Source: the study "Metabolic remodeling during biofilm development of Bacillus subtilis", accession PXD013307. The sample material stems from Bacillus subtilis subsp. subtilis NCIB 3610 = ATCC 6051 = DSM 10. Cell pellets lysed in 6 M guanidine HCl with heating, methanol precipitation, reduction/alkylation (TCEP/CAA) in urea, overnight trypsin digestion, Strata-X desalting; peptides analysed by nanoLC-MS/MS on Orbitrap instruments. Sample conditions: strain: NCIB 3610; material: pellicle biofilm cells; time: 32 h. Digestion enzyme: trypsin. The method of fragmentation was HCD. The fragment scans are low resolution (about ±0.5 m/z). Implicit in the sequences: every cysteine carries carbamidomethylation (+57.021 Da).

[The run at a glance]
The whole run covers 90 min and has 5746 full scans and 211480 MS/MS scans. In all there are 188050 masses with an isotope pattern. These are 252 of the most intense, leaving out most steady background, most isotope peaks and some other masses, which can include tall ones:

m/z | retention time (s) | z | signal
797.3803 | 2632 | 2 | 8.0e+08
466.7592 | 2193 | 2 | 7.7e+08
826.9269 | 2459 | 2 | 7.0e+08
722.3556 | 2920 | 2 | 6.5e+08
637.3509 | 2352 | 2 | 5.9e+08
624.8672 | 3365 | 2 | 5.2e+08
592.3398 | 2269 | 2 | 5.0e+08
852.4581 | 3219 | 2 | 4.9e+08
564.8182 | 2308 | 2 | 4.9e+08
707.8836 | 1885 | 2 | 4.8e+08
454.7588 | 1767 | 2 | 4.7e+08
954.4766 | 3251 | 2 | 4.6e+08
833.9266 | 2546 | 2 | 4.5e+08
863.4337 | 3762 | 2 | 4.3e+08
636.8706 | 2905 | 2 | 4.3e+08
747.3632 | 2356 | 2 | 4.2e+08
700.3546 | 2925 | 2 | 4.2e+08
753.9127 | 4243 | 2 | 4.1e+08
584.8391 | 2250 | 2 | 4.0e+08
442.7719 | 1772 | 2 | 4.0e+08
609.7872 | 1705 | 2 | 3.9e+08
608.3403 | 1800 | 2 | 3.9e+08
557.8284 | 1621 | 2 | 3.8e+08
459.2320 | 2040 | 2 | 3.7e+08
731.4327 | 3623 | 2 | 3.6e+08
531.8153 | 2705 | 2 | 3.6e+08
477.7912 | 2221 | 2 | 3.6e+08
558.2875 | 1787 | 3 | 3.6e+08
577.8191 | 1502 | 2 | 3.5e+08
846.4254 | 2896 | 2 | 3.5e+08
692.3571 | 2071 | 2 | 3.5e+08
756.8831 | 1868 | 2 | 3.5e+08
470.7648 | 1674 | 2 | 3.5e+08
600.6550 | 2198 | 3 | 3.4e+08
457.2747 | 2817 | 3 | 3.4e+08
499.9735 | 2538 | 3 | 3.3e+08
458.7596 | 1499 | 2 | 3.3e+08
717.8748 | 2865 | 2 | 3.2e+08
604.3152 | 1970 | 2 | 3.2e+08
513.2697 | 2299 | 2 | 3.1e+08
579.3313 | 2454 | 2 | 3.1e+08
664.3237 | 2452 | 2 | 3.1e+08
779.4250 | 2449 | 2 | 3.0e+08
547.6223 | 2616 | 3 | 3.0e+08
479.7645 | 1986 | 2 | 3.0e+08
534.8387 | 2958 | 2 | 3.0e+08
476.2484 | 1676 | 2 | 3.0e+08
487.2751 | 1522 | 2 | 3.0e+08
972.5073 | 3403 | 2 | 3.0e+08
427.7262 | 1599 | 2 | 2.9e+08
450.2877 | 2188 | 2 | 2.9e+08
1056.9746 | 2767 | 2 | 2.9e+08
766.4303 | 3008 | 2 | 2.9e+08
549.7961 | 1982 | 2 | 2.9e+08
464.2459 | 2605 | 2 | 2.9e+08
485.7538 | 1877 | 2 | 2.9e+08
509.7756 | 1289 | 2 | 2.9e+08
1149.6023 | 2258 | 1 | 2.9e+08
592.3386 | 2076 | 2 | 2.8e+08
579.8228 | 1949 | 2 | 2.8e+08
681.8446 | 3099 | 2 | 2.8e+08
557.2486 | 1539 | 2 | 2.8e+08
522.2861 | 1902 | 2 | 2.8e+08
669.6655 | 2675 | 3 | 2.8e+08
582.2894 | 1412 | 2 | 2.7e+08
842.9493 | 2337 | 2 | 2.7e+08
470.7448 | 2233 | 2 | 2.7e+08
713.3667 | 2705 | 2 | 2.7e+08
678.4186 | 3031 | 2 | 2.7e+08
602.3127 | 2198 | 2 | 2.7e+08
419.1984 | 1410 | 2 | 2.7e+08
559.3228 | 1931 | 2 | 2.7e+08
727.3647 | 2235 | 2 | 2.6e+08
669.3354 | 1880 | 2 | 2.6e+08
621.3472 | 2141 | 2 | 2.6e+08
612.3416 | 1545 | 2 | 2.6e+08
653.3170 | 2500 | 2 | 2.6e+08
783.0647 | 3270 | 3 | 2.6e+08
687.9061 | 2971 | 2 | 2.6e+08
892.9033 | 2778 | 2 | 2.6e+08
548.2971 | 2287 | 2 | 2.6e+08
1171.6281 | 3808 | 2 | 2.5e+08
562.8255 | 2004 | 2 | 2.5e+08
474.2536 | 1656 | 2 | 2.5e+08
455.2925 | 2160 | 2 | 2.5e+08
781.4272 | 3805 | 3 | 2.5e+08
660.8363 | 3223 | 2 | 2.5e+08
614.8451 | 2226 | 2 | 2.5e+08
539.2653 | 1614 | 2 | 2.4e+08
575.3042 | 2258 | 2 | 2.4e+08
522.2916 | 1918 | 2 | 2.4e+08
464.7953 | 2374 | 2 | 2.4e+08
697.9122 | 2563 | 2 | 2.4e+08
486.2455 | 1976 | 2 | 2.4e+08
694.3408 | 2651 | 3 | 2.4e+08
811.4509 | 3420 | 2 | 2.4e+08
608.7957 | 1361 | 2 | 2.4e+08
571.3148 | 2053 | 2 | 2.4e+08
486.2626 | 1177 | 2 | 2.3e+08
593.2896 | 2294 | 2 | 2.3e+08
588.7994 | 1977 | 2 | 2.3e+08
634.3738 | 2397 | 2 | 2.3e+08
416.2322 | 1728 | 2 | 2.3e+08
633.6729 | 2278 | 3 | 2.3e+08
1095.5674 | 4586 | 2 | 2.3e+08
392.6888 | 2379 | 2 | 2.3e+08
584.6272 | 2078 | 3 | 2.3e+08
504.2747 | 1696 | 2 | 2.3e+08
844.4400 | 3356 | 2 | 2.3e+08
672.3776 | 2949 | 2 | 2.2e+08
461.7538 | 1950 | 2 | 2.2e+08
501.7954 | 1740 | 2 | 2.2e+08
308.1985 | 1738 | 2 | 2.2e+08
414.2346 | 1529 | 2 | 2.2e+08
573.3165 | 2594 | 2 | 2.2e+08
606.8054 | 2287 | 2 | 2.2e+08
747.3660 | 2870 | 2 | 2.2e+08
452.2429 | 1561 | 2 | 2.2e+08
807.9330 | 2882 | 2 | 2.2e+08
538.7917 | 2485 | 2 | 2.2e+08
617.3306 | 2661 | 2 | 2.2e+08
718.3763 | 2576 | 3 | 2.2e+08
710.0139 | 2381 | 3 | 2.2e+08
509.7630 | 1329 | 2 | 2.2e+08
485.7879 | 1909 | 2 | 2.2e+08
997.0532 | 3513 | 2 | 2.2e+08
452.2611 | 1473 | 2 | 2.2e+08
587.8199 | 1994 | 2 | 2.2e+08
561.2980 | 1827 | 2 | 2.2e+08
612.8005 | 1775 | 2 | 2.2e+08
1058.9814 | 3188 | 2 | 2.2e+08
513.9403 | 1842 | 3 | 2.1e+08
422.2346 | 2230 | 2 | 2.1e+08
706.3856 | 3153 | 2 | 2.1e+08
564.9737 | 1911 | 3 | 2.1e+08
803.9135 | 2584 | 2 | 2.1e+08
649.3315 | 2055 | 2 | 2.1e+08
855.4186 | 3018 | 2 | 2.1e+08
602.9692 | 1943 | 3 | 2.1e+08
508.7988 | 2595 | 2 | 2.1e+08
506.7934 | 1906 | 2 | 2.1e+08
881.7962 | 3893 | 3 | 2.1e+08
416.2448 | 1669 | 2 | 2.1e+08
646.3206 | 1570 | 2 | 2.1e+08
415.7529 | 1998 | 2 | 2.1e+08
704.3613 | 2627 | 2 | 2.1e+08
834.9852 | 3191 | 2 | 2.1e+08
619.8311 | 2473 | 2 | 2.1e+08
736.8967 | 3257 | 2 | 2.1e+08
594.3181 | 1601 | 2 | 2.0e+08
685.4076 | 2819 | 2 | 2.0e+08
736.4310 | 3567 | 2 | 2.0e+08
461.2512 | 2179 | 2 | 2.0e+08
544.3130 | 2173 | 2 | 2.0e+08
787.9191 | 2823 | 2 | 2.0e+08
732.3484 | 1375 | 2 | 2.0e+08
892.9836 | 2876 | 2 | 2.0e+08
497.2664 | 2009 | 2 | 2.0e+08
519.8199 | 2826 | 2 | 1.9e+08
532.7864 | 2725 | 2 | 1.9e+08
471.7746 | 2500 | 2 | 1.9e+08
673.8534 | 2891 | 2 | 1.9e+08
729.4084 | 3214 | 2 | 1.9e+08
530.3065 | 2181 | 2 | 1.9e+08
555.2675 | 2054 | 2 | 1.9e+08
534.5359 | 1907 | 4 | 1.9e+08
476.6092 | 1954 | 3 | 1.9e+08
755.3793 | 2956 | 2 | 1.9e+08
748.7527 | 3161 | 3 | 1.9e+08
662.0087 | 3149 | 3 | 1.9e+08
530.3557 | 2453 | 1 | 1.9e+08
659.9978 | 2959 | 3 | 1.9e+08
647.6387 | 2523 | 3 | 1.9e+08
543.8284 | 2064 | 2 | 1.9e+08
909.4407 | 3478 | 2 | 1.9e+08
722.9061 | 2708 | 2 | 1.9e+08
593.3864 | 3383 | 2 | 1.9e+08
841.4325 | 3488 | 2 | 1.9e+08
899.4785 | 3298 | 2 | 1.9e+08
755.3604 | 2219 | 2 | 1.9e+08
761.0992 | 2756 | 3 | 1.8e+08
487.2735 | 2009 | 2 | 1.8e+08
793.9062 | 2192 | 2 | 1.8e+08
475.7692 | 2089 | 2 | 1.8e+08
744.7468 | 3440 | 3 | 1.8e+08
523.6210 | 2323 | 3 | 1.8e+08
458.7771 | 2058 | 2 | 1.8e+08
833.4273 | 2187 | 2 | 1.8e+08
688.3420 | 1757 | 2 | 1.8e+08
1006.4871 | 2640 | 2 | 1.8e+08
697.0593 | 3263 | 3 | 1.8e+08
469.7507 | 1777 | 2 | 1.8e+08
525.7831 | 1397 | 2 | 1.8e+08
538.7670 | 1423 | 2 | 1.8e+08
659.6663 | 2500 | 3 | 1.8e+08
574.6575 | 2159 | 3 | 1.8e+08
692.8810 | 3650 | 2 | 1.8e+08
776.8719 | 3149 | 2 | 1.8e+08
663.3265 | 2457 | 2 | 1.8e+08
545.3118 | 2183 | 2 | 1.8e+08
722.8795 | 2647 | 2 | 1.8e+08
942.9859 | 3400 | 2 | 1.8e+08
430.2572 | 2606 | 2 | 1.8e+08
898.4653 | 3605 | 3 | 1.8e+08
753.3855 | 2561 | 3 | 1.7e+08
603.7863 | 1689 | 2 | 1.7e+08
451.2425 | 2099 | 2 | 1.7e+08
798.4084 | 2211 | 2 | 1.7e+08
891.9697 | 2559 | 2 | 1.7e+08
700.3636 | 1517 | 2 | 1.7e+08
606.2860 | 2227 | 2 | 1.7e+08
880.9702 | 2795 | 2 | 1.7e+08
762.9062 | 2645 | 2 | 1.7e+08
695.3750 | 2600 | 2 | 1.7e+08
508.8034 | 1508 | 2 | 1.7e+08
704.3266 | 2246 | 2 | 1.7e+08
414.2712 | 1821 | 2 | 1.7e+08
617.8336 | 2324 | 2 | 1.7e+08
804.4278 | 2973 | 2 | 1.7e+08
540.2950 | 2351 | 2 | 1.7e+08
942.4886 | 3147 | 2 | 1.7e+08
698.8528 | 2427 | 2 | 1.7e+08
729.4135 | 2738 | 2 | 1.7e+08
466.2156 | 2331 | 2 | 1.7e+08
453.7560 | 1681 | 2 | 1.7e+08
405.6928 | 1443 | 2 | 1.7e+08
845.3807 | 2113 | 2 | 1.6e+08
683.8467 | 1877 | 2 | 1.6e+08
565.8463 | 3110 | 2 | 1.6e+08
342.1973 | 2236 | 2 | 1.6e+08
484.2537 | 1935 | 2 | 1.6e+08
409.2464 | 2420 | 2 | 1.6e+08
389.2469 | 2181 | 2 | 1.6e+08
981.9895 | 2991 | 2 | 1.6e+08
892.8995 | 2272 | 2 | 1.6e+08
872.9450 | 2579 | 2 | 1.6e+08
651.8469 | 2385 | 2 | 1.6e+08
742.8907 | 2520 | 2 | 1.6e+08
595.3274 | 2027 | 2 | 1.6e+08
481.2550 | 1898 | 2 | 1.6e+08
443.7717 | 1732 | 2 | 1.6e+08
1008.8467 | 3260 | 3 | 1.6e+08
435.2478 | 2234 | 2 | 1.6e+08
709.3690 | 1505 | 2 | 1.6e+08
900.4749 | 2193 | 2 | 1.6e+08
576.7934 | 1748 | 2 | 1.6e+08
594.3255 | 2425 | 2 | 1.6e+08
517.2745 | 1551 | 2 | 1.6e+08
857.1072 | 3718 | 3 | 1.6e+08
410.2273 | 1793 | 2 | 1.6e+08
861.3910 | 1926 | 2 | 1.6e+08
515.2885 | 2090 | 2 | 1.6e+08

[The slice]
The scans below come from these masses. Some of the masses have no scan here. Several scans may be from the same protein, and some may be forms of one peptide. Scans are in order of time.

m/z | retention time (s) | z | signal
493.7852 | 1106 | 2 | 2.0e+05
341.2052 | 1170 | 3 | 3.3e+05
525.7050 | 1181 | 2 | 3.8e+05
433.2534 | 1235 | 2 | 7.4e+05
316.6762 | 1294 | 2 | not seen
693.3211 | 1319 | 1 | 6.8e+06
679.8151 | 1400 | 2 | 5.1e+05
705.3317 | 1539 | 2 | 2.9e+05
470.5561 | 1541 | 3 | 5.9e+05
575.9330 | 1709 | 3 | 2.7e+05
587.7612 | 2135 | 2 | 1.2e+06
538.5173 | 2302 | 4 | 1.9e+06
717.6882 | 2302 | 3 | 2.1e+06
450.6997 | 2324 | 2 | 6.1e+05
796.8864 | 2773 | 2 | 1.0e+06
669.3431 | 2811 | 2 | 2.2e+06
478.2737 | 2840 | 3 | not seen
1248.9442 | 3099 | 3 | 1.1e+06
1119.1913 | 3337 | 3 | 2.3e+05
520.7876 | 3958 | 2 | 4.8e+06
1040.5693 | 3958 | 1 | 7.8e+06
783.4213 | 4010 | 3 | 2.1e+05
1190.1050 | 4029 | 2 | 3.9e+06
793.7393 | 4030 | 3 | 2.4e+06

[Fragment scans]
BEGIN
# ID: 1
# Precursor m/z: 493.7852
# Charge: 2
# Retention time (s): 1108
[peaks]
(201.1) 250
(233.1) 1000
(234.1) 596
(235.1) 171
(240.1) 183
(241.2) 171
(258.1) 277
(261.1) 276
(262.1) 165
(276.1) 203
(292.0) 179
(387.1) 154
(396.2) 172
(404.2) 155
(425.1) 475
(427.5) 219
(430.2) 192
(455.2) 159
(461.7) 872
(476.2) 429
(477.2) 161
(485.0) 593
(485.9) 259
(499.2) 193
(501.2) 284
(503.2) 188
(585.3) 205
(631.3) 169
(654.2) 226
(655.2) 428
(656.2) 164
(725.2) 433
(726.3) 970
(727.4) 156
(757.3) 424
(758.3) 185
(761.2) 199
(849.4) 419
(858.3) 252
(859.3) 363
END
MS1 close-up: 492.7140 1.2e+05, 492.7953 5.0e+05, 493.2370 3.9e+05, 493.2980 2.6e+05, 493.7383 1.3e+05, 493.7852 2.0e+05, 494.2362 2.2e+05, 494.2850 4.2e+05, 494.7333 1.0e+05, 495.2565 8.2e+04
Explained peaks:
585.3 → y5
757.3 → y7 +TA
858.3 → y8 +T
499.2 → b5
485.0 → precursor-H2O²⁺
758.3 → y7 M+1
Candidate: KTTAPEIAR - 30% / KEKDKPNK - 10%
More than one peptide fits the precursor and some of the fragments.

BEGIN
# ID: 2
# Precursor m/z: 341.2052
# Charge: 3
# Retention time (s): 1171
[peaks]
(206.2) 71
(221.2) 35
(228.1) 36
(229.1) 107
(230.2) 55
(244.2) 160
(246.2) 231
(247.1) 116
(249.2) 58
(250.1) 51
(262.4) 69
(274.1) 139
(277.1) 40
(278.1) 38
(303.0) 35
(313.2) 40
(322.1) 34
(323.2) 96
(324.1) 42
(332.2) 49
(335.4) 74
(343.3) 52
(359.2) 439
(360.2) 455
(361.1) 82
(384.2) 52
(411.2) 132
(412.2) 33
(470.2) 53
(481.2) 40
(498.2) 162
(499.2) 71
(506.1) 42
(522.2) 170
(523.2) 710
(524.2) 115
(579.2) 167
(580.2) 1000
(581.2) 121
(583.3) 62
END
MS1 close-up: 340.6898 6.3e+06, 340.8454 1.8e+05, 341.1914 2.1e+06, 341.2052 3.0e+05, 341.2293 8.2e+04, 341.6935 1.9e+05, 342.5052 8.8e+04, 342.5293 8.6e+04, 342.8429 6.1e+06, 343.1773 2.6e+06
Explained peaks:
274.1 → y2 +VR
411.2 → y3 +H
384.2 → b4
498.2 → b5 +N
412.2 → y3 M+1
499.2 → b5 M+1
Candidate: RIGGNLHVR - 90%
From: Protein-arginine kinase activator protein (mcsA, P37569)

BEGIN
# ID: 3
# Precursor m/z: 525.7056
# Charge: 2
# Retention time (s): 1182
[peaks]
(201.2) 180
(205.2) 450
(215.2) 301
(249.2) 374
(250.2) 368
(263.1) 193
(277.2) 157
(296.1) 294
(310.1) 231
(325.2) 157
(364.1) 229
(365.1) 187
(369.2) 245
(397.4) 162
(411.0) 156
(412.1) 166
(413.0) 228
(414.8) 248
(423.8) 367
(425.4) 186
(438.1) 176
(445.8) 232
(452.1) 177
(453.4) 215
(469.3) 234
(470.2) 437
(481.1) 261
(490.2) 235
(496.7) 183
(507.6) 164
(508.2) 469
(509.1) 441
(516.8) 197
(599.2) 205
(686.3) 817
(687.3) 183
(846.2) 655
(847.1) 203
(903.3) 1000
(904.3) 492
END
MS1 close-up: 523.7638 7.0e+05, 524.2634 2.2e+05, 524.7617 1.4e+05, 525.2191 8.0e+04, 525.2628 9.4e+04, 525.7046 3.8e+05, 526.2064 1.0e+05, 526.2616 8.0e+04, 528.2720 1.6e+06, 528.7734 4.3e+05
Explained peaks:
310.1 → y2 +YK
470.2 → y3 +C
599.2 → y4 +E
686.3 → y5 +S
846.2 → y6 +C
423.8 → y6²⁺
903.3 → y7 +G
205.2 → b2 +FG
365.1 → b3 +C
452.1 → b4 or y3-H2O
516.8 → precursor-H2O²⁺
687.3 → y5 M+1
847.1 → y6 M+1
Candidate: FGCSECYK - 99%
From: Protein-arginine kinase activator protein (mcsA, P37569)

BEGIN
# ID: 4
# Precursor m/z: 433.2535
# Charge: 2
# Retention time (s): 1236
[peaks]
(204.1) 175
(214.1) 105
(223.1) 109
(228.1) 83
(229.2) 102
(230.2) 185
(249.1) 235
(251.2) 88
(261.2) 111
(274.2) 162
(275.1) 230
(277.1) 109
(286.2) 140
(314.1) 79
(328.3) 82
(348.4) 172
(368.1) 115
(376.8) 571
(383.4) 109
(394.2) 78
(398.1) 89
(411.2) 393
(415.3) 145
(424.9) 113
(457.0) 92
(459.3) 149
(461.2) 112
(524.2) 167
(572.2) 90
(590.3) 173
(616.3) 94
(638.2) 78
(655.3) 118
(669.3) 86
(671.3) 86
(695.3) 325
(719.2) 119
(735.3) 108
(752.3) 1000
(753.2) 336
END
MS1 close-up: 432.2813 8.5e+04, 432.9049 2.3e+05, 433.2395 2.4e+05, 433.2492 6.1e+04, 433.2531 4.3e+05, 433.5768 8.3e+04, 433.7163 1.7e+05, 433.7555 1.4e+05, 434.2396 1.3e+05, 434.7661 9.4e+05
Against scan 2, the neutral mass is about 156.10 Da lighter. The peaks in common include scan 2's y2 and y3. Shifted by that mass: scan 2's b4 to 228.1 (b3 here).
Explained peaks:
274.2 → y2 +VR
411.2 → y3 +H
524.2 → y4 +L
638.2 → y5 +N
695.3 → y6 +G
348.4 → y6²⁺
752.3 → y7 +G
376.8 → y7²⁺
228.1 → b3 +IGG
394.2 → y3-NH3
735.3 → y7-NH3
314.1 → a4
753.2 → y7 M+1
Candidate: IGGNLHVR - 95%
From: Protein-arginine kinase activator protein (mcsA, P37569)

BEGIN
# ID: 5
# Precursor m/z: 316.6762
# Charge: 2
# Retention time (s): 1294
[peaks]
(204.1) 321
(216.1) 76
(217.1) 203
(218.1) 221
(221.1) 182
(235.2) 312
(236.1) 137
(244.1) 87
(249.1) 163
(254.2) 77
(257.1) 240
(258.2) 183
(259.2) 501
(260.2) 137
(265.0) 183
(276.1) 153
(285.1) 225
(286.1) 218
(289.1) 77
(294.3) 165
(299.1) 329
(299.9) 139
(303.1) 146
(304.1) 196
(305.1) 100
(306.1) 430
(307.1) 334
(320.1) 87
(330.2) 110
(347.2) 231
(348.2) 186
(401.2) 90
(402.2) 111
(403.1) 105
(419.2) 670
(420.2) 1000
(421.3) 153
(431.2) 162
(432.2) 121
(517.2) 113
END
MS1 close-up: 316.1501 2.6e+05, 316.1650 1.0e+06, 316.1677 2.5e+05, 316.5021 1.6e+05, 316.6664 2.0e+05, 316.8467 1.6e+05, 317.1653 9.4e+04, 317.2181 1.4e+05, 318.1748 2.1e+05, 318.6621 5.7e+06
Explained peaks: no ion series assigned
Candidate: no reliable match

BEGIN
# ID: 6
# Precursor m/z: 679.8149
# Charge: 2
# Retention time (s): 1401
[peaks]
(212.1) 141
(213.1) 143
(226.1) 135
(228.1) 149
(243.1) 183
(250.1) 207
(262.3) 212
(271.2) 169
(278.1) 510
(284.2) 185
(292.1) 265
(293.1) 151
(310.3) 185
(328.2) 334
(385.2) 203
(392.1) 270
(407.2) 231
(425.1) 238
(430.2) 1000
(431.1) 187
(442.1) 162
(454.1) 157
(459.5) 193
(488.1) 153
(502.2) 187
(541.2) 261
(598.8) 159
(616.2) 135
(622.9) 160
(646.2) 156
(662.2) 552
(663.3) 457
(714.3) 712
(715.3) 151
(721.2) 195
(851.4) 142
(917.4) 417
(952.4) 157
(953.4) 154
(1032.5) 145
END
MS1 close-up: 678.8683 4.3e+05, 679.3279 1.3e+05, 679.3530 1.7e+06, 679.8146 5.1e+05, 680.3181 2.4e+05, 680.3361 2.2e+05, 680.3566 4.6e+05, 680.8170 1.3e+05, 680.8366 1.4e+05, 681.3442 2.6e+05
Explained peaks:
262.3 → y2 +DK
430.2 → y4 +PA
721.2 → y6 +YQ
917.4 → y8 +PV
459.5 → y8²⁺
1032.5 → y9 +D
622.9 → y11²⁺ +PD
212.1 → b2 +NP
442.1 → b4 +DD
541.2 → y5-NH3
310.3 → b3-NH3
425.1 → b4-NH3
431.1 → y4 M+1
Candidate: NPDDPVYQPADK - 99%
From: Uncharacterized protein YcdB (ycdB, O34621)

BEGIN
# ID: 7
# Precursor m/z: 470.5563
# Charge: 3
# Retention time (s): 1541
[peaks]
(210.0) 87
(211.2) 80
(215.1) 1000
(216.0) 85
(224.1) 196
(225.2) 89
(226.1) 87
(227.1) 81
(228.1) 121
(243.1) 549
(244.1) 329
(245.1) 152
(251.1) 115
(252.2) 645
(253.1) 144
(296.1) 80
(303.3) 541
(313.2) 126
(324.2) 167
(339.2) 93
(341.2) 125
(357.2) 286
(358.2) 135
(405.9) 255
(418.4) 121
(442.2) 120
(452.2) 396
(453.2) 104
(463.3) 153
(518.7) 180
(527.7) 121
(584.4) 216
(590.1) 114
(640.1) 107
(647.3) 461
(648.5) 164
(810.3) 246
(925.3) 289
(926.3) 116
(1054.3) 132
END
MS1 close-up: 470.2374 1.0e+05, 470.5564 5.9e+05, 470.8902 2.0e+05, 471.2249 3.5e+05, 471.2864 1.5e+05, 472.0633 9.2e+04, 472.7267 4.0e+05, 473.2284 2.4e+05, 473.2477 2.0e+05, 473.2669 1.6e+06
Explained peaks:
303.3 → y2 +KR
590.1 → y5 +GDD
647.3 → y6 +G
324.2 → y6²⁺
810.3 → y7 +Y
405.9 → y7²⁺
925.3 → y8 +D
463.3 → y8²⁺
1054.3 → y9 +E
527.7 → y9²⁺
584.4 → y10²⁺ +I
243.1 → b2 +LE
518.7 → y9-H2O²⁺
215.1 → a2
926.3 → y8 M+1
Candidate: LEIEDYGGDDKR - 99%
From: Uncharacterized protein YcdB (ycdB, O34621)

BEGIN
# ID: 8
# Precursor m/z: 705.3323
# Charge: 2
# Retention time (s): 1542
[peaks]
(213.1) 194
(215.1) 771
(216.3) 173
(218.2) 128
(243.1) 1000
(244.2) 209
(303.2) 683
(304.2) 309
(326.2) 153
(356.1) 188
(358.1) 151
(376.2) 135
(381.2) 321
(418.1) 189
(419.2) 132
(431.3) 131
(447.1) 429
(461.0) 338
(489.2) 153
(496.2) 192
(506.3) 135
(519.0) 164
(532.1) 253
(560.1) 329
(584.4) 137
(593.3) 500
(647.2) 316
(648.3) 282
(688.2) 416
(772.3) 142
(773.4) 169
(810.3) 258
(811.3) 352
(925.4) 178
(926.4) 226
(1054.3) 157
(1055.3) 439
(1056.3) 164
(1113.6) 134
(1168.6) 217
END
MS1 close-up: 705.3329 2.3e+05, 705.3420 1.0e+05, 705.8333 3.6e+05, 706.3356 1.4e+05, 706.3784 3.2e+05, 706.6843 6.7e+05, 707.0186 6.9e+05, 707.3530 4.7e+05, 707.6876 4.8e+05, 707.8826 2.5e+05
Same neutral mass as scan 7, in a different charge state and at about the same time. The peaks in common include that scan's b2, y2, y6, y7, y8, y9 and y10²⁺.
Explained peaks:
303.2 → y2 +KR
418.1 → y3 +D
647.2 → y6 +GGD
810.3 → y7 +Y
925.4 → y8 +D
1054.3 → y9 +E
584.4 → y10²⁺ +I
243.1 → b2 +LE
356.1 → b3 +I
215.1 → a2
Candidate: LEIEDYGGDDKR - 99%
From: Uncharacterized protein YcdB (ycdB, O34621)

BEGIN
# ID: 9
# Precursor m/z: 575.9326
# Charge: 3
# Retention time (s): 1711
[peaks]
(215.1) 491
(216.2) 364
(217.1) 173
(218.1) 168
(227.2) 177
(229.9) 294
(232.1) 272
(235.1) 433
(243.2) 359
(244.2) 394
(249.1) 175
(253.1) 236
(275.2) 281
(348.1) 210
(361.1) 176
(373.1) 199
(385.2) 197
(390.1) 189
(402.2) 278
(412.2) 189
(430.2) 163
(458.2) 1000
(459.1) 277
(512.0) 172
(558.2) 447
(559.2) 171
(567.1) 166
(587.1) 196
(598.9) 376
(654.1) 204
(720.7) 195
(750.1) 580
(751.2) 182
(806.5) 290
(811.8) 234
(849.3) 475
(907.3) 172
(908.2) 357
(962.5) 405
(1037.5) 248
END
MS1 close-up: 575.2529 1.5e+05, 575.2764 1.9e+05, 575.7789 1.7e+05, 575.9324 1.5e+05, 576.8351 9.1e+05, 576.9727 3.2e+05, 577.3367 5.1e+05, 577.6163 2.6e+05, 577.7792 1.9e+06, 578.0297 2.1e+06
Explained peaks:
232.1 → y2 +GR
361.1 → y3 +E
458.2 → y4 +P
587.1 → y5 +E
750.1 → y6 +Y
849.3 → y7 +V
962.5 → y8 +L
598.9 → y10²⁺ +PH
720.7 → y12²⁺ +DQ
806.5 → y14²⁺ +GD
402.2 → b4
512.0 → b5-H2O
430.2 → b8-H2O²⁺
459.1 → y4 M+1
751.2 → y6 M+1
Candidate: NGDDQPHLVYEPEGR - 99%
From: Uncharacterized protein YcdB (ycdB, O34621)

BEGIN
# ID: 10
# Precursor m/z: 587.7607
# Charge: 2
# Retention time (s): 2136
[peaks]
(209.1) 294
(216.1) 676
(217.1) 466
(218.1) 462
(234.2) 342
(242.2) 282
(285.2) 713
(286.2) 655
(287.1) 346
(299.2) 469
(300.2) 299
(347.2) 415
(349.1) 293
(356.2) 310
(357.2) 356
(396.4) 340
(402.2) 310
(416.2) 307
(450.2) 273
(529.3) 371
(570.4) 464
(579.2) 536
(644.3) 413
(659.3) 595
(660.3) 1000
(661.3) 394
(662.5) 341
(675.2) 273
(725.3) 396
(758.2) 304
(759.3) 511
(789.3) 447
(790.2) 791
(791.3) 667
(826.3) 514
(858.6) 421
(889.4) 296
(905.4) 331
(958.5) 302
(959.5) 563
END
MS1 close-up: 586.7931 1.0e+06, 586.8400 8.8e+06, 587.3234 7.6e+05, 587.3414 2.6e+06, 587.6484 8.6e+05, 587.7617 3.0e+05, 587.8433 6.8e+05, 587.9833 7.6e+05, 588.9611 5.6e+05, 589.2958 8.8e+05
Explained peaks:
450.2 → y3 +QFR
826.3 → y6 +TFQ
349.1 → b3 +CGM
725.3 → y5 or b6
Candidate: CGMTFQQFR - 90%
From: Protein-arginine kinase activator protein (mcsA, P37569)

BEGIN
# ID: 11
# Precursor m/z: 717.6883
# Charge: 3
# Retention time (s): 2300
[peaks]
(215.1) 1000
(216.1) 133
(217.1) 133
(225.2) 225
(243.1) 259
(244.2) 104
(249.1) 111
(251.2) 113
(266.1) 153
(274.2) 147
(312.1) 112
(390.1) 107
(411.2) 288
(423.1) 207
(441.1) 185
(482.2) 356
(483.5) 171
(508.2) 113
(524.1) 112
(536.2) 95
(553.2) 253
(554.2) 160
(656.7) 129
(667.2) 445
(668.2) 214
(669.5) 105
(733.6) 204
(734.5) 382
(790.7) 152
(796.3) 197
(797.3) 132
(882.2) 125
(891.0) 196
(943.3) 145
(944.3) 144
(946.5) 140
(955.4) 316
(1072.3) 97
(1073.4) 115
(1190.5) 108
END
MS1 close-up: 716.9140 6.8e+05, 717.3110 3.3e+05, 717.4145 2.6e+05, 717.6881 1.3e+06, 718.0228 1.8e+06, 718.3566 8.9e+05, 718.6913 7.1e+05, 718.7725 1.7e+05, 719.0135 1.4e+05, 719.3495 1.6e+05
Explained peaks:
274.2 → y2 +VR
411.2 → y3 +H
482.2 → y4 +A
553.2 → y5 +A
667.2 → y6 +N
796.3 → y7 +E
943.3 → y8 +F
1072.3 → y9 +E
955.4 → y16²⁺
243.1 → b2 +EL
536.2 → y5-NH3
441.1 → b4-H2O
1190.5 → b10-H2O
215.1 → a2
733.6 → y12²⁺ or b12-H2O²⁺
790.7 → y13²⁺ or b13-H2O²⁺
668.2 → y6 M+1
Candidate: ELESLIHQEEFENAAHVR - 99%
From: Protein-arginine kinase activator protein (mcsA, P37569)

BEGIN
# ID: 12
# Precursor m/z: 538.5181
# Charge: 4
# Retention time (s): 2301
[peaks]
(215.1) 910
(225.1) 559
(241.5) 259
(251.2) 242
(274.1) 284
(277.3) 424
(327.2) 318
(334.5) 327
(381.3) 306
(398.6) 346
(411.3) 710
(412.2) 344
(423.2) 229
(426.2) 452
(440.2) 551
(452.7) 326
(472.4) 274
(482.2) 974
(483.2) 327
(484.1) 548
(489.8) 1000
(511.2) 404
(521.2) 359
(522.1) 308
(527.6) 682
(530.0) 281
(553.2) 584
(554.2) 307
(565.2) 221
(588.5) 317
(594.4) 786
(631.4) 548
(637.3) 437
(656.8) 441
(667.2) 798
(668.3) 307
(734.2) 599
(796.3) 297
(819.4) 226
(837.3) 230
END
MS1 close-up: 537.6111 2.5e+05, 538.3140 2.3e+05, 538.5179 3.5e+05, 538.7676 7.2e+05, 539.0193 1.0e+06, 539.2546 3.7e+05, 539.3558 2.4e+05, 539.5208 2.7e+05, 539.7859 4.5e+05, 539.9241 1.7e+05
Same neutral mass as scan 11, in a different charge state and at about the same time. The peaks in common include that scan's y2, y3, y4, y5, y6 and y7.
Explained peaks:
274.1 → y2 +VR
411.3 → y3 +H
482.2 → y4 +A
241.5 → y4²⁺
553.2 → y5 +A
667.2 → y6 +N
796.3 → y7 +E
472.4 → y8²⁺ +F
489.8 → y12³⁺
565.2 → y14³⁺ +LI
215.1 → a2
483.2 → y4 M+1
668.3 → y6 M+1
Candidate: ELESLIHQEEFENAAHVR - 99%
From: Protein-arginine kinase activator protein (mcsA, P37569)

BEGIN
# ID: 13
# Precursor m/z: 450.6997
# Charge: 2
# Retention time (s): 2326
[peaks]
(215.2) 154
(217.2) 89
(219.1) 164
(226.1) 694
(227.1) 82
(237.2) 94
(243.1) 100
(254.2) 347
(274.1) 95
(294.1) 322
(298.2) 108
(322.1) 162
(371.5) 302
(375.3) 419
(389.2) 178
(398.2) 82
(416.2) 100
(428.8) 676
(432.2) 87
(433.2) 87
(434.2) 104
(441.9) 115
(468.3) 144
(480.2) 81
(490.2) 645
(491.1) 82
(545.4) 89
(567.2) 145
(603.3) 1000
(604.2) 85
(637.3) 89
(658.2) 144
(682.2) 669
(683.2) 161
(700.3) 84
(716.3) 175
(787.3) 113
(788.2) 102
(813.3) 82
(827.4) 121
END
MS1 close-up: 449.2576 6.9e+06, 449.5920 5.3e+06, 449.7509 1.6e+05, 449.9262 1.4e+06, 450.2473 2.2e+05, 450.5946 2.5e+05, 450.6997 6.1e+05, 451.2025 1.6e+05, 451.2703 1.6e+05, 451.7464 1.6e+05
Explained peaks:
294.1 → y2 +FK
480.2 → y3 +W
567.2 → y4 +S
682.2 → y5 +D
813.3 → y6 +M
219.1 → b2 +SM
441.9 → precursor-H2O²⁺
683.2 → y5 M+1
Candidate: SMDSWFK - 90%
From: Uncharacterized protein YcdB (ycdB, O34621)

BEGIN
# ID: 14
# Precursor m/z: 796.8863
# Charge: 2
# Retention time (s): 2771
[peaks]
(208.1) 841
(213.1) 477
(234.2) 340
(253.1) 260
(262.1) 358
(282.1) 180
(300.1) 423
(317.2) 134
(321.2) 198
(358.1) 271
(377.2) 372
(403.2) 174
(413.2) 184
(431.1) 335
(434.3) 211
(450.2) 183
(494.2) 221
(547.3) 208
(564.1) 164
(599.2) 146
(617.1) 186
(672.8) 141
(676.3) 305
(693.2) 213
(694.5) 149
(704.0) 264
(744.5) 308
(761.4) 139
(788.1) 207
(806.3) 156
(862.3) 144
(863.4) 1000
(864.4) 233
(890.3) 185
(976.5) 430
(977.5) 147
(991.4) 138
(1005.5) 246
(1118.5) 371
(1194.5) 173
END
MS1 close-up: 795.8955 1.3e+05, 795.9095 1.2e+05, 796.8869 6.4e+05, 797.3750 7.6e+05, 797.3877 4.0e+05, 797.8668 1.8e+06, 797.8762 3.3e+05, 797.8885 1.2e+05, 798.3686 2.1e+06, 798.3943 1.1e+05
Explained peaks:
450.2 → y4
564.1 → y5 +N
693.2 → y6 +E
806.3 → y7 +I
863.4 → y8 +G
976.5 → y9 +I
1194.5 → y11 +SM
704.0 → y13²⁺ +PD
761.4 → y14²⁺ +D
617.1 → b6
547.3 → y5-NH3
599.2 → b6-H2O
788.1 → precursor-H2O²⁺
864.4 → y8 M+1
977.5 → y9 M+1
Candidate: ADPDSMIGIENGFVK - 99%
From: Uncharacterized protein YcdB (ycdB, O34621)

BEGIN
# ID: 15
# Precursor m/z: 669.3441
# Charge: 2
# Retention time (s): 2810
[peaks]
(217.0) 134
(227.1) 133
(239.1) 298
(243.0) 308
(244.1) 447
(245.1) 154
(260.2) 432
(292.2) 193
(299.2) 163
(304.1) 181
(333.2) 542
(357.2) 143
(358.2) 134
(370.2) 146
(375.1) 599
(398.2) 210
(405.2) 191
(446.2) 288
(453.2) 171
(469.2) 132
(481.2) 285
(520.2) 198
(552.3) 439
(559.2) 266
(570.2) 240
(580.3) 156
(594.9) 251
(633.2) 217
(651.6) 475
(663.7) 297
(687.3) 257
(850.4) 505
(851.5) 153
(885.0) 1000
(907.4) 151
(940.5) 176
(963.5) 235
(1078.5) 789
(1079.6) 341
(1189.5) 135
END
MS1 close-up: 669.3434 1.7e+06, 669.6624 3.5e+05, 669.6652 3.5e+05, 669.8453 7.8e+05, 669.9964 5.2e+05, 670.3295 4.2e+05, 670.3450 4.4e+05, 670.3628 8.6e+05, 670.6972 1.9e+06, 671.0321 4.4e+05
Explained peaks:
333.2 → y3 +GEK
446.2 → y4 +I
559.2 → y5 +L
687.3 → y6 +Q
850.4 → y7 +Y
963.5 → y8 +L
1078.5 → y9 +D
260.2 → b2 +MQ
375.1 → b3 +D
1189.5 → y10-NH3
594.9 → y10-H2O²⁺
243.0 → b2-NH3
357.2 → b3-H2O
633.2 → b5-H2O
851.5 → y7 M+1
1079.6 → y9 M+1
Candidate: MQDLYQLIGEK - 99%
From: Immunity protein YezG (yezG, C0H3X4)

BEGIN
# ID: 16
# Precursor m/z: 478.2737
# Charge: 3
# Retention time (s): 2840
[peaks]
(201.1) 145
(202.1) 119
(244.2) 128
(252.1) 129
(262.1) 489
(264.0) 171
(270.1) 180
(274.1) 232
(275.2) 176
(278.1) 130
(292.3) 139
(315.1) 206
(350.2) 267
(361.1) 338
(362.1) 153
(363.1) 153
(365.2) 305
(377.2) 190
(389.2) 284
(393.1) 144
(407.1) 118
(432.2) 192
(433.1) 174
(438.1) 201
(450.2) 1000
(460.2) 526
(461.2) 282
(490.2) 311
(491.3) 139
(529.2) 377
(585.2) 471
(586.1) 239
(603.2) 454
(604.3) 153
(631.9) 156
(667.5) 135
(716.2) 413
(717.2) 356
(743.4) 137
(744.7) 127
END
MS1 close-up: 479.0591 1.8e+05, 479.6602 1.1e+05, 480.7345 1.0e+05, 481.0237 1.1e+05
Explained peaks:
460.2 → y8²⁺
631.9 → y11²⁺ +DVE
667.5 → y12²⁺ +A
450.2 → b9²⁺
Candidate: VADVEEALAFIKK - 90%
From: Uncharacterized protein YcdB (ycdB, O34621)

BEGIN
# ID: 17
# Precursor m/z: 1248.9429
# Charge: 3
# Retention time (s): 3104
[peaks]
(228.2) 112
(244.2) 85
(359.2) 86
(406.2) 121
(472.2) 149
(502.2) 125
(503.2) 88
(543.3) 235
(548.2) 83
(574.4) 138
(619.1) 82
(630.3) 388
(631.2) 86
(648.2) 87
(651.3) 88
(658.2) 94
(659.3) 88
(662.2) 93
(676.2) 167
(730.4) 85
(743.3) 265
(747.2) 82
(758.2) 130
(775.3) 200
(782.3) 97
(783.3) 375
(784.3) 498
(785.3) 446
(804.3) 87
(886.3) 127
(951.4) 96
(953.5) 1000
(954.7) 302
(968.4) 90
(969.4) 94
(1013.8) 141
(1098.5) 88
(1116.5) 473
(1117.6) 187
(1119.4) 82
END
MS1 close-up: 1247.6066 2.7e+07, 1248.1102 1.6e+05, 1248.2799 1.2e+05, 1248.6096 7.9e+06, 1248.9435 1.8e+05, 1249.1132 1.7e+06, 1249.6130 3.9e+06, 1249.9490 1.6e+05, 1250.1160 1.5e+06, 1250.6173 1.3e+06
Explained peaks: no ion series assigned
Candidate: unknown

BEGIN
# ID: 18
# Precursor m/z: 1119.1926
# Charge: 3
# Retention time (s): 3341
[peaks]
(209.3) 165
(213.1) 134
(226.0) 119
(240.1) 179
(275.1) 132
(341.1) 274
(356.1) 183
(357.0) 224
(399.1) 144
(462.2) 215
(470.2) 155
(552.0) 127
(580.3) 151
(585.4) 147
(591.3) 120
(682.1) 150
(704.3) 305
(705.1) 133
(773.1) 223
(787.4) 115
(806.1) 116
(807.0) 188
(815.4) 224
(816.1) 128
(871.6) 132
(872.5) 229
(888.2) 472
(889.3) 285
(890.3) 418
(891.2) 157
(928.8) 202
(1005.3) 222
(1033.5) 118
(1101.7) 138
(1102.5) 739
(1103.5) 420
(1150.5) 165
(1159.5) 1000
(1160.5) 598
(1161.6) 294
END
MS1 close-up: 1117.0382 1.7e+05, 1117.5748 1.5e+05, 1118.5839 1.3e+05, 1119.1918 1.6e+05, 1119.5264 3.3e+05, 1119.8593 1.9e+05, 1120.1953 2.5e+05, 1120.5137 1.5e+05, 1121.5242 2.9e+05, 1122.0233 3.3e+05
Explained peaks:
462.2 → y4
591.3 → y5 +E
704.3 → y6 +L
890.3 → y8 +GE
1005.3 → y9 +D
1102.5 → y10 +P
552.0 → y10²⁺
1159.5 → y11 +G
580.3 → y11²⁺
356.1 → b3 +AHF
773.1 → b6 +CWA
888.2 → b7 +D
871.6 → b15²⁺
928.8 → b16²⁺ +I
1033.5 → b18-H2O²⁺
815.4 → b14²⁺ or y7-H2O
705.1 → y6 M+1
889.3 → b7 M+1
891.2 → y8 M+1
1103.5 → y10 M+1
1160.5 → y11 M+1
Candidate: AHFCWADPQDENTGIIVELGPDGELESLSR - 90%
From: Uncharacterized protein YcdB (ycdB, O34621)

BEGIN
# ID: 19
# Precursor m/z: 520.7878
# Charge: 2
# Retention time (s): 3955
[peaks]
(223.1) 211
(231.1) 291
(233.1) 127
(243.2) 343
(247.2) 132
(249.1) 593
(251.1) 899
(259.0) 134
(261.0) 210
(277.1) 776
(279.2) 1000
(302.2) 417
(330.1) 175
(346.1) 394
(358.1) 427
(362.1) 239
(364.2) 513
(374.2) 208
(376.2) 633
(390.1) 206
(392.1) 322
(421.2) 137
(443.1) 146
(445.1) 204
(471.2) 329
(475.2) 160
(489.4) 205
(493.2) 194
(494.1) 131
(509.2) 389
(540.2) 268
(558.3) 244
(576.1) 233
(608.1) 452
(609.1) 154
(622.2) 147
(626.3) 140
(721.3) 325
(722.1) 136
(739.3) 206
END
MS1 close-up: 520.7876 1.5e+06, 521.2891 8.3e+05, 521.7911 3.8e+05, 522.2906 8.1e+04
Explained peaks:
302.2 → y3 +LGL
277.1 → b2 +EF
376.2 → b3 +V
739.3 → b6 +ISY
259.0 → b2-H2O
358.1 → b3-H2O
471.2 → b4-H2O
558.3 → b5-H2O
249.1 → a2
Candidate: EFVISYLGL - 98%
From: Immunity protein YezG (yezG, C0H3X4)

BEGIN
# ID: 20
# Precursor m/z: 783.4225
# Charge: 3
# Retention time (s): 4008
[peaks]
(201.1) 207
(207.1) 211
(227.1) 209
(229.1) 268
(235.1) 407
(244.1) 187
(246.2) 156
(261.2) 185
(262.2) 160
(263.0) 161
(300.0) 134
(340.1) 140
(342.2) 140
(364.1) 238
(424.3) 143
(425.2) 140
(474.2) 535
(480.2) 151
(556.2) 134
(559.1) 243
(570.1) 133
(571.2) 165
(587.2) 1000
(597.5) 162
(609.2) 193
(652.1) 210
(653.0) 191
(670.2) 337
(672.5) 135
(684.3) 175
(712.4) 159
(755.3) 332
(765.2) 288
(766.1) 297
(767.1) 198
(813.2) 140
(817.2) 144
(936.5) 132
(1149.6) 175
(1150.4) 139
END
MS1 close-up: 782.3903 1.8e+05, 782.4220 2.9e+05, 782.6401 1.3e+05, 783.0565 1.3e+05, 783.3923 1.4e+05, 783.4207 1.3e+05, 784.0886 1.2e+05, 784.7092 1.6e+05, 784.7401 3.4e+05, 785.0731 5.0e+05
Explained peaks: no ion series assigned
Candidate: no confident match

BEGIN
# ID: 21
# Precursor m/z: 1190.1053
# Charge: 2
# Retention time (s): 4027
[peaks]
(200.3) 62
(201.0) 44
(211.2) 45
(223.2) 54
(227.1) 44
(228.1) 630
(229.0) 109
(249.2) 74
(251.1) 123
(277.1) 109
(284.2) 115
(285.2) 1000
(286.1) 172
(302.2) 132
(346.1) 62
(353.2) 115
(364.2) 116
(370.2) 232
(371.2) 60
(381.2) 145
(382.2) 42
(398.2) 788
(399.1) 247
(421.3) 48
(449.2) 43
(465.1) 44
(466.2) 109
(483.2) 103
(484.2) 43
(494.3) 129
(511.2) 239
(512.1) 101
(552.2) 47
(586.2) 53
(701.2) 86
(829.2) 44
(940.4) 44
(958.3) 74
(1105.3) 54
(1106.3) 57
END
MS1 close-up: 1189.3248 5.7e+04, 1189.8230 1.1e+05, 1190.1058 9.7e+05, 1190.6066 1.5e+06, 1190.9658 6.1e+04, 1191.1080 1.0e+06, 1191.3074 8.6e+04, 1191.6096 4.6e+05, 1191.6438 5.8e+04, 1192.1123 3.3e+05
Explained peaks:
302.2 → y3 +LGL
552.2 → y5 +SY
228.1 → b2 +NL
285.2 → b3 +G
398.2 → b4 +I
511.2 → b5 +L
284.2 → y3-H2O
211.2 → b2-NH3
381.2 → b4-NH3
494.3 → b5-NH3
370.2 → a4
483.2 → a5
382.2 → b4-NH3 M+1
399.1 → b4 M+1
512.1 → b5 M+1
Candidate: NLGILPEDEDDKEFVISYLGL - 90%
From: Immunity protein YezG (yezG, C0H3X4)

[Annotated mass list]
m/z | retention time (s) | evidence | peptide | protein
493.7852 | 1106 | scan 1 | KTTAPEIAR (only a guess) | -
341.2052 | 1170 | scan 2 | RIGGNLHVR | mcsA
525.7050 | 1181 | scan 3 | FGCSECYK | mcsA
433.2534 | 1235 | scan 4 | IGGNLHVR | mcsA
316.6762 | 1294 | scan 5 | not assigned | -
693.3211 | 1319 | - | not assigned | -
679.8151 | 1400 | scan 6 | NPDDPVYQPADK | ycdB
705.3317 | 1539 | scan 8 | LEIEDYGGDDKR | ycdB
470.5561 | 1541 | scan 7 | LEIEDYGGDDKR | ycdB
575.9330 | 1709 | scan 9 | NGDDQPHLVYEPEGR | ycdB
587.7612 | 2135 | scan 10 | CGMTFQQFR | mcsA
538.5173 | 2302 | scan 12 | ELESLIHQEEFENAAHVR | mcsA
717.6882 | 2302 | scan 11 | ELESLIHQEEFENAAHVR | mcsA
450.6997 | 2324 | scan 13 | SMDSWFK | ycdB
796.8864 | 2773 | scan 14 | ADPDSMIGIENGFVK | ycdB
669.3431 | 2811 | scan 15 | MQDLYQLIGEK | yezG
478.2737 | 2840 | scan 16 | VADVEEALAFIKK | ycdB
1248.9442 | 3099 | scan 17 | not assigned | -
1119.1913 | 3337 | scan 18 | AHFCWADPQDENTGIIVELGPDGELESLSR | ycdB
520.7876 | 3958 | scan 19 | EFVISYLGL | yezG
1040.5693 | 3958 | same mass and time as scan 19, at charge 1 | EFVISYLGL | yezG
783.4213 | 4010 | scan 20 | not assigned | -
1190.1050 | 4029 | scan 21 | NLGILPEDEDDKEFVISYLGL | yezG
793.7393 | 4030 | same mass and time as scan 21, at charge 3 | NLGILPEDEDDKEFVISYLGL | yezG

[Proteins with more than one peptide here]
- Scans 2, 3, 4, 10, 11 and 12: 5 peptides of Protein-arginine kinase activator protein (mcsA, P37569). These scans cover residues 84-92, 97-104, 131-139 and 148-165 of its 185 residues.
- Scans 6, 7, 8, 9, 13, 14, 16 and 18: 7 peptides of Uncharacterized protein YcdB (ycdB, O34621). These scans cover residues 28-69, 162-174, 192-206, 245-259 and 276-294 of its 472 residues.
- Scans 15, 19 and 21: 3 peptides of Immunity protein YezG (yezG, C0H3X4). These scans cover residues 1-11 and 131-151 of its 151 residues.